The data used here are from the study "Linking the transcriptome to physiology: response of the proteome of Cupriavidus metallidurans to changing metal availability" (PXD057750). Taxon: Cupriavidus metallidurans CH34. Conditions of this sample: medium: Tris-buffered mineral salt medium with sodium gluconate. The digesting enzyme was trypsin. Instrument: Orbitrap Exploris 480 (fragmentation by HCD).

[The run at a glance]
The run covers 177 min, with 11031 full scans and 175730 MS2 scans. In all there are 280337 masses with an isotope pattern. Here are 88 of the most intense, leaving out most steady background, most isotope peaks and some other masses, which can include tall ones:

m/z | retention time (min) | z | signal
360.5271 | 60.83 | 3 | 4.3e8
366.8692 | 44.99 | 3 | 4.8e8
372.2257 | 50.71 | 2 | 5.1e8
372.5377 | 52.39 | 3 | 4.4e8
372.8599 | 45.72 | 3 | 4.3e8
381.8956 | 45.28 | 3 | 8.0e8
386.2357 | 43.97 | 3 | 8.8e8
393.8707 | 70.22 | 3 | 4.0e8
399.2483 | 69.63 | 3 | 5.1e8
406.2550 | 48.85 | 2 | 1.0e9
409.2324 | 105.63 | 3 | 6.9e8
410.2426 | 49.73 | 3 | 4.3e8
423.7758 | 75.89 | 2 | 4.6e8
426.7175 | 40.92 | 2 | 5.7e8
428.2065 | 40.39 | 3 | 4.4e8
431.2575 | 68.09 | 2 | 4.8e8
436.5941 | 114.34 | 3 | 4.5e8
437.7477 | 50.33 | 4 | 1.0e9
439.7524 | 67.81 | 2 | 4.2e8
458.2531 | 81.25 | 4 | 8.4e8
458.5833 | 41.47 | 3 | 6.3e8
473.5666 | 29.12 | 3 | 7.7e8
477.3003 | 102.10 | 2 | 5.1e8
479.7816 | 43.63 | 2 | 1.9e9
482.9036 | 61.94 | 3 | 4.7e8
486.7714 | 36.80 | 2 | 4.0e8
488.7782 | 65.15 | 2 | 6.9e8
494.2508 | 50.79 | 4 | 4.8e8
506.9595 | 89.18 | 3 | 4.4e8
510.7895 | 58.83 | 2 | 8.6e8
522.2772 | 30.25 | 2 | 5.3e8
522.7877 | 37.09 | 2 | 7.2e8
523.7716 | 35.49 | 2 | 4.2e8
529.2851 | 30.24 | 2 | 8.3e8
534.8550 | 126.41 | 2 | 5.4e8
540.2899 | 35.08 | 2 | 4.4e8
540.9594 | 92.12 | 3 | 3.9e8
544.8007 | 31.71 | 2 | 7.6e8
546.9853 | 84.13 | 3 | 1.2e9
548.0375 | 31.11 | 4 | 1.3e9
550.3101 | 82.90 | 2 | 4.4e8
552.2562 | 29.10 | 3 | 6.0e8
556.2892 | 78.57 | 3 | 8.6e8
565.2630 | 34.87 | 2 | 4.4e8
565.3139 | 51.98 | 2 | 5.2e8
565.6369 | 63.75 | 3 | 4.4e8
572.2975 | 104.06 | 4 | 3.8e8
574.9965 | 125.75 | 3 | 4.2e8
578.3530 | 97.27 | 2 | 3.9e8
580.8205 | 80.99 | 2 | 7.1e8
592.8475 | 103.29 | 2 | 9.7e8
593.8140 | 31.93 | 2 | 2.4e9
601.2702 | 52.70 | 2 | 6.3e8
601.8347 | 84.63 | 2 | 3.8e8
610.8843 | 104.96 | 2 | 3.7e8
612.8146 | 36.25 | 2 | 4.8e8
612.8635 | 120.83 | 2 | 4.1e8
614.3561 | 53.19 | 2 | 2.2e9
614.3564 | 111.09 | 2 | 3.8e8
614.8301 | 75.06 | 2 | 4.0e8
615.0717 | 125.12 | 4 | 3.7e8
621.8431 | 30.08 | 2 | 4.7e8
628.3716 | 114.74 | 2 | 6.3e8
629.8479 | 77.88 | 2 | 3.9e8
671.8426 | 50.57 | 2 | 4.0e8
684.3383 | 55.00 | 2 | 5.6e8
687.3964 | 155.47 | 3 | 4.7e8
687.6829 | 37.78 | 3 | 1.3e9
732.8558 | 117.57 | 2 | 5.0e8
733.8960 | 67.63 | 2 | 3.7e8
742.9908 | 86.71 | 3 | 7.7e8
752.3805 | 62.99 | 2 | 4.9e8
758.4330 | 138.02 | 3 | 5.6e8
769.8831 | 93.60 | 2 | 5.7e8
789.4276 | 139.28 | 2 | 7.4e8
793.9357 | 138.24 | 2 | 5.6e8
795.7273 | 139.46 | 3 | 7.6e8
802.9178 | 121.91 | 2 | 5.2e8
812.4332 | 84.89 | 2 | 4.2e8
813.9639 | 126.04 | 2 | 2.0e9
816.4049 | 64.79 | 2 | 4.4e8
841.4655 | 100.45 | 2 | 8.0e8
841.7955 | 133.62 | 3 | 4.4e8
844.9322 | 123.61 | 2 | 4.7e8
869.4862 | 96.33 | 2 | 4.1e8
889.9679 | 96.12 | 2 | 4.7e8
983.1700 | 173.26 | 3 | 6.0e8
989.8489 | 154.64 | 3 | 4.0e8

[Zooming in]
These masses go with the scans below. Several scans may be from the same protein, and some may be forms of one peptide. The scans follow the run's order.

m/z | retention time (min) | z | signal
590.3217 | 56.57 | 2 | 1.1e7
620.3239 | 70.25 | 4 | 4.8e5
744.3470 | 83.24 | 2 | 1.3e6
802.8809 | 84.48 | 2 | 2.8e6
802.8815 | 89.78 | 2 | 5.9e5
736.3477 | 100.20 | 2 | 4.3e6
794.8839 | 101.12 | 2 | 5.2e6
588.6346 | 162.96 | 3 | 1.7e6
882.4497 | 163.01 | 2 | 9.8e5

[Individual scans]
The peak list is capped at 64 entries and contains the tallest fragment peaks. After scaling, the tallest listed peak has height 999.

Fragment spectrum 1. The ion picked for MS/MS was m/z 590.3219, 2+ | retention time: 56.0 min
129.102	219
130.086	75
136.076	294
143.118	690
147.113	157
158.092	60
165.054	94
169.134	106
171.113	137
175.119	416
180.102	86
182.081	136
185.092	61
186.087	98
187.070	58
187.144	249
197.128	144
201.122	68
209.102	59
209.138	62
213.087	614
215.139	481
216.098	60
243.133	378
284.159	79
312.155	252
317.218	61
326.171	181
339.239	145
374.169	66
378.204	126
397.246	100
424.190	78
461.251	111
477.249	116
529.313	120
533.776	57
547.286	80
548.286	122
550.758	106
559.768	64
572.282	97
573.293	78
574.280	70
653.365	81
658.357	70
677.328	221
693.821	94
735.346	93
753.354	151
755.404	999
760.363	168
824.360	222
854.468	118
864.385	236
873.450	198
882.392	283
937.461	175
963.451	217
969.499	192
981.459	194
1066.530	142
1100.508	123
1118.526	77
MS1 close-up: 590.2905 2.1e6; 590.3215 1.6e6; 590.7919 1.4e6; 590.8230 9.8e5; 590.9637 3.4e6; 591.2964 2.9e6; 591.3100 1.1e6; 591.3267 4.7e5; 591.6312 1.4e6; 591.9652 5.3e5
Identified fragments:
- 175.119: y_1
- 529.313: y_5
- 658.357: y_6
- 755.404: y_7
- 378.204: y_7²⁺
- 854.468: y_8
- 969.499: y_9
- 533.776: y_10²⁺
- 326.171: b_3
- 158.092: y_1-NH3
- 312.155: int(PDV)
Candidate: IPDVPEGTPVR, very high, 99%
Protein: Fused 3-hydroxybutyryl-CoA epimerase and delta(3)-cis-delta(2)-trans-enoyl-CoA isomerase and enoyl-CoA hydratase 3-hydroxyacyl-CoA dehydrogenase (fadB, Q1LM92)

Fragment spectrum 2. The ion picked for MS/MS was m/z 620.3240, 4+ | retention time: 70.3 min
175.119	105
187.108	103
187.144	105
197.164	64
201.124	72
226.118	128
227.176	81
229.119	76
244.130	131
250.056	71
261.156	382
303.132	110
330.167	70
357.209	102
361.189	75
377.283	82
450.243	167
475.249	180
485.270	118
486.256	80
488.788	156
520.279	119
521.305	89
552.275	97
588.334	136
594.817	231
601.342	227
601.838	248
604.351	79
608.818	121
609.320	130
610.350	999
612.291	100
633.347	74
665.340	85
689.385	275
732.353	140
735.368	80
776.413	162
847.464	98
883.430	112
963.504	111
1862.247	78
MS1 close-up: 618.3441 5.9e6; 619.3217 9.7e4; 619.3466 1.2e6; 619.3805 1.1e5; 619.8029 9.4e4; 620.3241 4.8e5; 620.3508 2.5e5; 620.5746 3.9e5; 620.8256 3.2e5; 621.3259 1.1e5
Identified fragments:
- 261.156: y_2
- 475.249: y_4
- 588.334: y_5
- 689.385: y_6
- 776.413: y_7
- 357.209: b_3
- 486.256: b_4
- 732.353: b_6
- 552.275: b_10²⁺
- 608.818: b_11²⁺
- 244.130: y_2-NH3
- 303.132: int(SNT)
- 330.167: int(TLD)
- 609.320: b_11²⁺ isotope
Candidate: KLDEVM(ox)KDGAILASNTSTLDVNK, high, 90%
Protein: Fused 3-hydroxybutyryl-CoA epimerase and delta(3)-cis-delta(2)-trans-enoyl-CoA isomerase and enoyl-CoA hydratase 3-hydroxyacyl-CoA dehydrogenase (fadB, Q1LM92)

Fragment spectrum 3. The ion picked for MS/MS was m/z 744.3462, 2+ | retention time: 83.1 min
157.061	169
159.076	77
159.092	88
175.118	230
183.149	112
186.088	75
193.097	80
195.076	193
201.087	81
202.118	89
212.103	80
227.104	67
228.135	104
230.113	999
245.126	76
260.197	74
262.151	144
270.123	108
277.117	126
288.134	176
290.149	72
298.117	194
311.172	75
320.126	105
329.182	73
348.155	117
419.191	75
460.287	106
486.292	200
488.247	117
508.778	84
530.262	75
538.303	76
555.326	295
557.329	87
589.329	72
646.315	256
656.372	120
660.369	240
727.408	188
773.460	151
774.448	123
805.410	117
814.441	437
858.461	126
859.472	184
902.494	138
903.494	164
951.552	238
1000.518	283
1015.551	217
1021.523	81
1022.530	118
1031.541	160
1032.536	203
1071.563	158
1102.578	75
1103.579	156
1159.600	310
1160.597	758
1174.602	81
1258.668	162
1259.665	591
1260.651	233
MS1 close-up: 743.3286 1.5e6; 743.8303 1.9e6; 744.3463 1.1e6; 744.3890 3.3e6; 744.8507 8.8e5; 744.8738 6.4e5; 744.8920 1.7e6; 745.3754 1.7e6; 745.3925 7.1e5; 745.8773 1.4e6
Identified fragments:
- 175.118: y_1
- 262.151: y_2
- 488.247: y_4
- 646.315: y_6
- 858.461: y_8
- 1021.523: y_9
- 320.126: b_3
- 245.126: y_2-NH3
Candidate: DGFM(ox)YLVGTPESR, high, 90%
Protein: Fused 3-hydroxybutyryl-CoA epimerase and delta(3)-cis-delta(2)-trans-enoyl-CoA isomerase and enoyl-CoA hydratase 3-hydroxyacyl-CoA dehydrogenase (fadB, Q1LM92)

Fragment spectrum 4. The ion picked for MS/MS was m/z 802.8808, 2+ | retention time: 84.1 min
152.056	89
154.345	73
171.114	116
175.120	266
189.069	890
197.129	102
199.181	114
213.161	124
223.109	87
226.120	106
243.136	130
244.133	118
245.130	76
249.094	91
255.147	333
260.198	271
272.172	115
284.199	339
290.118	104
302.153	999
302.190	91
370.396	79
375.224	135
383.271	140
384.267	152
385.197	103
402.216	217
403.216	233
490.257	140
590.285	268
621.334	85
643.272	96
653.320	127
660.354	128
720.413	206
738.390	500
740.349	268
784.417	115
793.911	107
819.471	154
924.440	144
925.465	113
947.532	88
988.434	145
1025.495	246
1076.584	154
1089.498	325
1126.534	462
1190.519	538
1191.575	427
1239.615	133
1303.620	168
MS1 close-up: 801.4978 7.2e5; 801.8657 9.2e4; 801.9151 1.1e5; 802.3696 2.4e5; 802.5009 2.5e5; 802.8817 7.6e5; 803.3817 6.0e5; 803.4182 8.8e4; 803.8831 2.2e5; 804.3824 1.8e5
Identified fragments:
- 260.198: y_2
- 375.224: y_3
- 490.257: y_4
- 653.320: y_5
- 740.349: y_6
- 988.434: y_8
- 1089.498: y_9
- 1190.519: y_10
- 1303.620: y_11
- 189.069: b_2
- 302.153: b_3
- 924.440: y_8-CH4SO
- 1126.534: y_10-CH4SO
- 1239.615: y_11-CH4SO
- 284.199: int(GLL)
Candidate: MGLLTTTM(ox)SYDDIK, very high, 99%
Protein: Fused 3-hydroxybutyryl-CoA epimerase and delta(3)-cis-delta(2)-trans-enoyl-CoA isomerase and enoyl-CoA hydratase 3-hydroxyacyl-CoA dehydrogenase (fadB, Q1LM92)

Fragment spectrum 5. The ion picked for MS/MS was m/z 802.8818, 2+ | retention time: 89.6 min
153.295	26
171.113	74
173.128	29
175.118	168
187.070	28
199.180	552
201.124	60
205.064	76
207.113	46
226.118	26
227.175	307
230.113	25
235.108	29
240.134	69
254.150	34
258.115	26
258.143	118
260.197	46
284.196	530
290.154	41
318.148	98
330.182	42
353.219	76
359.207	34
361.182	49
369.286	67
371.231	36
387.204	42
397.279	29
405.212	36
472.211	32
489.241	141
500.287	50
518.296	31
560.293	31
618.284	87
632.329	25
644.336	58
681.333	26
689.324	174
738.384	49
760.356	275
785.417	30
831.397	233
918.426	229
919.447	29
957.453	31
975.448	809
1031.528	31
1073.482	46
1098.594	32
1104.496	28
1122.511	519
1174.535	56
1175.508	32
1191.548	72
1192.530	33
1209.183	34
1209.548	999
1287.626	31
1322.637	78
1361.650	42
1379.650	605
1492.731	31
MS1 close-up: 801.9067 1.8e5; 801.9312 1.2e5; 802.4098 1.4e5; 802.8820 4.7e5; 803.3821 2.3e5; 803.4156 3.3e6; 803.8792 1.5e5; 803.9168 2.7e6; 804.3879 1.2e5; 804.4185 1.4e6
Identified fragments:
- 260.197: y_2
- 1073.482: y_9
- 1174.535: y_10
- 205.064: b_2
- 318.148: b_3
- 254.150: b_3-CH4SO
- 290.154: a_3
Candidate: M(ox)GLLTTTMSYDDIK, high, 90%
Protein: Fused 3-hydroxybutyryl-CoA epimerase and delta(3)-cis-delta(2)-trans-enoyl-CoA isomerase and enoyl-CoA hydratase 3-hydroxyacyl-CoA dehydrogenase (fadB, Q1LM92)
Looks chimeric with: LIGLSFGSAAAEQGER (2+, m/z 803.42): y_1 175.118, b_2 227.175, b_3 284.196, y_3 361.182, b_4 397.279, y_4 489.241, y_5 618.284, y_6 689.324, y_7 760.356, y_8 831.397, y_9 918.426, y_10 975.448, y_11 1122.511, y_12 1209.548, y_13 1322.637, y_14 1379.650, y_15 1492.731

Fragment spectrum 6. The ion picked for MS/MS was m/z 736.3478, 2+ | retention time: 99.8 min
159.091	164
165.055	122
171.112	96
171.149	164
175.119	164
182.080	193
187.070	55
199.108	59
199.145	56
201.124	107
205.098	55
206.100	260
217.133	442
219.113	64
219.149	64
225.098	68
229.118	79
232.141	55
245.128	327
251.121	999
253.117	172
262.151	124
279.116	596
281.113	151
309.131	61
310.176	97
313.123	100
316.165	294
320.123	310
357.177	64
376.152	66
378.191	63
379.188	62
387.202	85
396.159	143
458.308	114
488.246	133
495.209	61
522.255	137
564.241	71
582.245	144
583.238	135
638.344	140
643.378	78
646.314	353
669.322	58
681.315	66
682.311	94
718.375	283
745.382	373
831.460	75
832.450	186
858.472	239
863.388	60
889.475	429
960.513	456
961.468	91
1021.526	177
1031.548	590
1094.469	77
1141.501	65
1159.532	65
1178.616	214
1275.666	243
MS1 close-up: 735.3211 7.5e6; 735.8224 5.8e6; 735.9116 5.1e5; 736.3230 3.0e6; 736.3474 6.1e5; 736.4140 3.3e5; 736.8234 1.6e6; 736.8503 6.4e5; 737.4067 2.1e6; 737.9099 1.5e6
Compared with scan 3, the neutral mass is about 16.00 Da lighter. Shared peaks include scan 3's b_3, y_1, y_2, y_4, y_6, y_8 and y_9.
Identified fragments:
- 175.119: y_1
- 262.151: y_2
- 488.246: y_4
- 646.314: y_6
- 745.382: y_7
- 858.472: y_8
- 1021.526: y_9
- 320.123: b_3
Candidate: DGFMYLVGTPESR, very high, 99%
Protein: Fused 3-hydroxybutyryl-CoA epimerase and delta(3)-cis-delta(2)-trans-enoyl-CoA isomerase and enoyl-CoA hydratase 3-hydroxyacyl-CoA dehydrogenase (fadB, Q1LM92)

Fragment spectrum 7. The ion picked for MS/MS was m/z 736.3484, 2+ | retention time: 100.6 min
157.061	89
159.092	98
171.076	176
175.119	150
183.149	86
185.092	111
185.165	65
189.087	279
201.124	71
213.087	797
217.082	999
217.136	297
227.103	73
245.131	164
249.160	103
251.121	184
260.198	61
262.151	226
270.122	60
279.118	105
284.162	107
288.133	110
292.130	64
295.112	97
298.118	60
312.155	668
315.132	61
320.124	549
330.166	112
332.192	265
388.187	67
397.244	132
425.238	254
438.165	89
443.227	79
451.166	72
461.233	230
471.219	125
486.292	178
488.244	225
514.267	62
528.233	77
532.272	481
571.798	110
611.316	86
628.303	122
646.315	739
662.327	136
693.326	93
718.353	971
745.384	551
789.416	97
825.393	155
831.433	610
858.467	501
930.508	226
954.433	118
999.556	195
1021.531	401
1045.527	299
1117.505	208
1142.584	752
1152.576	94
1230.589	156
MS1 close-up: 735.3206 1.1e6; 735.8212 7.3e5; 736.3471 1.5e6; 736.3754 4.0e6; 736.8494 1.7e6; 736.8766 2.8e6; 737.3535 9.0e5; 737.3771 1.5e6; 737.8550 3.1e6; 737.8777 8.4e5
Same precursor as scan 6. Shared peaks include that scan's b_3, y_1, y_2, y_4, y_6, y_7, y_8 and y_9.
Identified fragments:
- 175.119: y_1
- 262.151: y_2
- 488.244: y_4
- 646.315: y_6
- 745.384: y_7
- 858.467: y_8
- 1021.531: y_9
- 1152.576: y_10
- 320.124: b_3
- 451.166: b_4
- 471.219: y_4-NH3
- 628.303: y_6-H2O
- 292.130: a_3
Candidate: DGFMYLVGTPESR, very high, 99%
Protein: Fused 3-hydroxybutyryl-CoA epimerase and delta(3)-cis-delta(2)-trans-enoyl-CoA isomerase and enoyl-CoA hydratase 3-hydroxyacyl-CoA dehydrogenase (fadB, Q1LM92)
Looks chimeric with: TDLPDVIWAEGGAK (2+, m/z 736.37): b_2 217.082, b_3 330.166, y_4 332.192, y_5 461.233, y_6 532.272, y_7 718.353, y_8 831.433, y_9 930.508, y_10 1045.527, y_11 1142.584

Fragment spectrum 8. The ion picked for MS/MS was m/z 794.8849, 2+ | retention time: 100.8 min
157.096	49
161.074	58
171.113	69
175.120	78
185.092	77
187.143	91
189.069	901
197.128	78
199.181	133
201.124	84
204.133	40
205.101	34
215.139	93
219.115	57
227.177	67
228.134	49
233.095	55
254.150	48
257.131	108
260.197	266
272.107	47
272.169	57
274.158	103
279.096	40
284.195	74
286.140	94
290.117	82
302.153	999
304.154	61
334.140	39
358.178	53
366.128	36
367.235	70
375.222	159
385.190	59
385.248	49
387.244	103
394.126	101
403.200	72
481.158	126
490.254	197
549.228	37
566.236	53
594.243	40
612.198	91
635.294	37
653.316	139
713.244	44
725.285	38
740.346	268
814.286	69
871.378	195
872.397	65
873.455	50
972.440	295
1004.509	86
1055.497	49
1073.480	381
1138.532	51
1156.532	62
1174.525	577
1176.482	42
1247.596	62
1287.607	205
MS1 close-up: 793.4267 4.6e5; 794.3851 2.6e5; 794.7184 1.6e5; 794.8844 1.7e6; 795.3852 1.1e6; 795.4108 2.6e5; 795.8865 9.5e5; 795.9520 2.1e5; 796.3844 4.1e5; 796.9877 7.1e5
Relative to scan 4, this peptide measures about 15.99 Da lighter. The peaks in common include that scan's b_2, b_3, y_2, y_3, y_4, y_5 and y_6. Moved by the same mass: scan 4's y_8 to 972.440, y_10 to 1174.525, y_11 to 1287.607.
Identified fragments:
- 260.197: y_2
- 375.222: y_3
- 490.254: y_4
- 653.316: y_5
- 740.346: y_6
- 871.378: y_7
- 972.440: y_8
- 1073.480: y_9
- 1174.525: y_10
- 1287.607: y_11
- 189.069: b_2
- 302.153: b_3
- 635.294: y_5-H2O
- 1156.532: y_10-H2O
- 161.074: a_2
- 274.158: a_3
- 171.113: int(GL)
- 187.143: int(LT-CO)
- 197.128: int(LT-H2O)
- 199.181: int(LL-CO)
- 205.101: int(TM-CO)
- 215.139: int(LT)
- 227.177: int(LL)
- 233.095: int(TM)
- 279.096: int(YD)
- 284.195: int(GLL)
- 334.140: int(TTM)
- 366.128: int(SYD)
- 394.126: int(YDD)
- 481.158: int(SYDD)
Candidate: MGLLTTTMSYDDIK, very high, 99%
Protein: Fused 3-hydroxybutyryl-CoA epimerase and delta(3)-cis-delta(2)-trans-enoyl-CoA isomerase and enoyl-CoA hydratase 3-hydroxyacyl-CoA dehydrogenase (fadB, Q1LM92)

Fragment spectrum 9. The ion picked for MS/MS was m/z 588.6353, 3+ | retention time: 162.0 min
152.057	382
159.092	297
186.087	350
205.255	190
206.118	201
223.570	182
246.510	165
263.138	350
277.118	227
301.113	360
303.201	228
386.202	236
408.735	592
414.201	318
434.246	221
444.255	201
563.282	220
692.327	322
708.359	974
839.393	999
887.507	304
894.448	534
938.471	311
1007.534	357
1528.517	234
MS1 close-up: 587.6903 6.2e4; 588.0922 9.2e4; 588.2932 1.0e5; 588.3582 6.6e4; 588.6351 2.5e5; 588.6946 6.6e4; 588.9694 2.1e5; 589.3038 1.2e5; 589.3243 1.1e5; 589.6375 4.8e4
Identified fragments:
- 303.201: y_3
- 434.246: y_4
- 563.282: y_5
- 692.327: y_6
- 839.393: y_7
- 938.471: y_8
- 186.087: b_2
- 301.113: b_3
- 414.201: b_4
- 386.202: a_4
Candidate: NADLVIEAVFEEMGVK, very high, 99%
Protein: Fused 3-hydroxybutyryl-CoA epimerase and delta(3)-cis-delta(2)-trans-enoyl-CoA isomerase and enoyl-CoA hydratase 3-hydroxyacyl-CoA dehydrogenase (fadB, Q1LM92)

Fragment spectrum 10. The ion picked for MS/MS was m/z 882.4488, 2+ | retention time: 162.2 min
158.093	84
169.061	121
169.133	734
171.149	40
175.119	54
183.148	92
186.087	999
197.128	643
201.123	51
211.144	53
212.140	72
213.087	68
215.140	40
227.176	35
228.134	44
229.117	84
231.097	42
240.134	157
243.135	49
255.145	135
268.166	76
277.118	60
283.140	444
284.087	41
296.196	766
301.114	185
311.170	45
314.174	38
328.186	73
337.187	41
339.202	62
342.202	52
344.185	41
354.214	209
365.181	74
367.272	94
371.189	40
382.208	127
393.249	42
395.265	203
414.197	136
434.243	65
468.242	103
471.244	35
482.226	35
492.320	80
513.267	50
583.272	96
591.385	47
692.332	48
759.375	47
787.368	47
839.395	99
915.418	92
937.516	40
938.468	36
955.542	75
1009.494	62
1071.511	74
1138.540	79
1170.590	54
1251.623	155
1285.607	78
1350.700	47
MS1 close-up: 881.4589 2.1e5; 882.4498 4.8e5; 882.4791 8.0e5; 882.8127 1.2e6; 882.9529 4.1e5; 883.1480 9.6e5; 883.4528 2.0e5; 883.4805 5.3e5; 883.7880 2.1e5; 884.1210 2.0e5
The same neutral mass as scan 9, at another charge and at about the same time. The peaks in common include scan 9's b_2, b_3, b_4, y_4, y_6, y_7 and y_8.
Identified fragments:
- 434.243: y_4
- 692.332: y_6
- 839.395: y_7
- 938.468: y_8
- 1009.494: y_9
- 1138.540: y_10
- 1251.623: y_11
- 1350.700: y_12
- 186.087: b_2
- 301.114: b_3
- 414.197: b_4
- 513.267: b_5
- 169.061: b_2-NH3
- 284.087: b_3-NH3
- 158.093: a_2
- 328.186: int(DLV)
- 342.202: int(VIE)
Candidate: NADLVIEAVFEEMGVK, very high, 99%
Protein: Fused 3-hydroxybutyryl-CoA epimerase and delta(3)-cis-delta(2)-trans-enoyl-CoA isomerase and enoyl-CoA hydratase 3-hydroxyacyl-CoA dehydrogenase (fadB, Q1LM92)

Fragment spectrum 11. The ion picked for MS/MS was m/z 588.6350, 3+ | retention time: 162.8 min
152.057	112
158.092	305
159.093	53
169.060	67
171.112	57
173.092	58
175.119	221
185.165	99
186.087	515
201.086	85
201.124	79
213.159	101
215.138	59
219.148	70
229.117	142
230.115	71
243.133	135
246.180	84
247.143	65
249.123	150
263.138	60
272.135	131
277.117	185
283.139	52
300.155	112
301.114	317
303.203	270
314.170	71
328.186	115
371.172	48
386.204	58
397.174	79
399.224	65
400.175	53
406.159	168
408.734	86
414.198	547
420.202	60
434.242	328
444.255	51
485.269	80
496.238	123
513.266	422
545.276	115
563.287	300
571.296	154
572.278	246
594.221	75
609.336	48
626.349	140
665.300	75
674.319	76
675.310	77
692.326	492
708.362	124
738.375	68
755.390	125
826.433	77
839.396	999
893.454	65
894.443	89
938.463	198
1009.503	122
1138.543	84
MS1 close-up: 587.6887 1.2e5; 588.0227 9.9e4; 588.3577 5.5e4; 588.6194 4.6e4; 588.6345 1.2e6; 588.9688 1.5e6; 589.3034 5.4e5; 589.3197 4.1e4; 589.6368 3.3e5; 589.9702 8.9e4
The same neutral mass as scan 10, at another charge. Shared peaks include that scan's b_4, b_5, y_4, y_6, y_7, y_8, y_9 and y_10.
Identified fragments:
- 246.180: y_2
- 303.203: y_3
- 434.242: y_4
- 563.287: y_5
- 692.326: y_6
- 839.396: y_7
- 420.202: y_7²⁺
- 938.463: y_8
- 1009.503: y_9
- 1138.543: y_10
- 186.087: b_2
- 301.114: b_3
- 414.198: b_4
- 513.266: b_5
- 626.349: b_6
- 755.390: b_7
- 826.433: b_8
- 545.276: y_5-H2O
- 674.319: y_6-H2O
- 169.060: b_2-NH3
- 397.174: b_4-NH3
- 496.238: b_5-NH3
- 158.092: a_2
- 386.204: a_4
- 485.269: a_5
- 171.112: int(AV)
- 173.092: int(EA-CO)
- 185.165: int(LV-CO)
- 201.086: int(EA)
- 201.124: int(DL-CO)
- 213.159: int(LV)
- 215.138: int(IE-CO)
- 219.148: int(VF-CO)
- 229.117: int(DL)
- 243.133: int(IE)
- 247.143: int(VF)
- 249.123: int(FE-CO)
- 277.117: int(FE)
- 300.155: int(ADL)
- 314.170: int(IEA)
- 328.186: int(DLV)
- 399.224: int(ADLV)
- 406.159: int(FEE)
Candidate: NADLVIEAVFEEMGVK, very high, 99%
Protein: Fused 3-hydroxybutyryl-CoA epimerase and delta(3)-cis-delta(2)-trans-enoyl-CoA isomerase and enoyl-CoA hydratase 3-hydroxyacyl-CoA dehydrogenase (fadB, Q1LM92)

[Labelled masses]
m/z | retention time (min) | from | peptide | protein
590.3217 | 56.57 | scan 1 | IPDVPEGTPVR | fadB
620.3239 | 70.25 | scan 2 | KLDEVM(ox)KDGAILASNTSTLDVNK | fadB
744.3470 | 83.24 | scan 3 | DGFM(ox)YLVGTPESR | fadB
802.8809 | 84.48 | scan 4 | MGLLTTTM(ox)SYDDIK | fadB
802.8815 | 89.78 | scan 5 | M(ox)GLLTTTMSYDDIK | fadB
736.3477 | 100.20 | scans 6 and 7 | DGFMYLVGTPESR | fadB
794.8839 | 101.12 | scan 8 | MGLLTTTMSYDDIK | fadB
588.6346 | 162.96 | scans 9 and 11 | NADLVIEAVFEEMGVK | fadB
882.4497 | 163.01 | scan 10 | NADLVIEAVFEEMGVK | fadB

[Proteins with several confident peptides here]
- Scans 1, 2, 3, 4, 5, 6, 7, 8, 9, 10 and 11: 5 peptides of Fused 3-hydroxybutyryl-CoA epimerase and delta(3)-cis-delta(2)-trans-enoyl-CoA isomerase and enoyl-CoA hydratase 3-hydroxyacyl-CoA dehydrogenase (fadB, Q1LM92). These scans cover residues 253-265, 280-290, 357-386 and 392-414 of its 693 residues.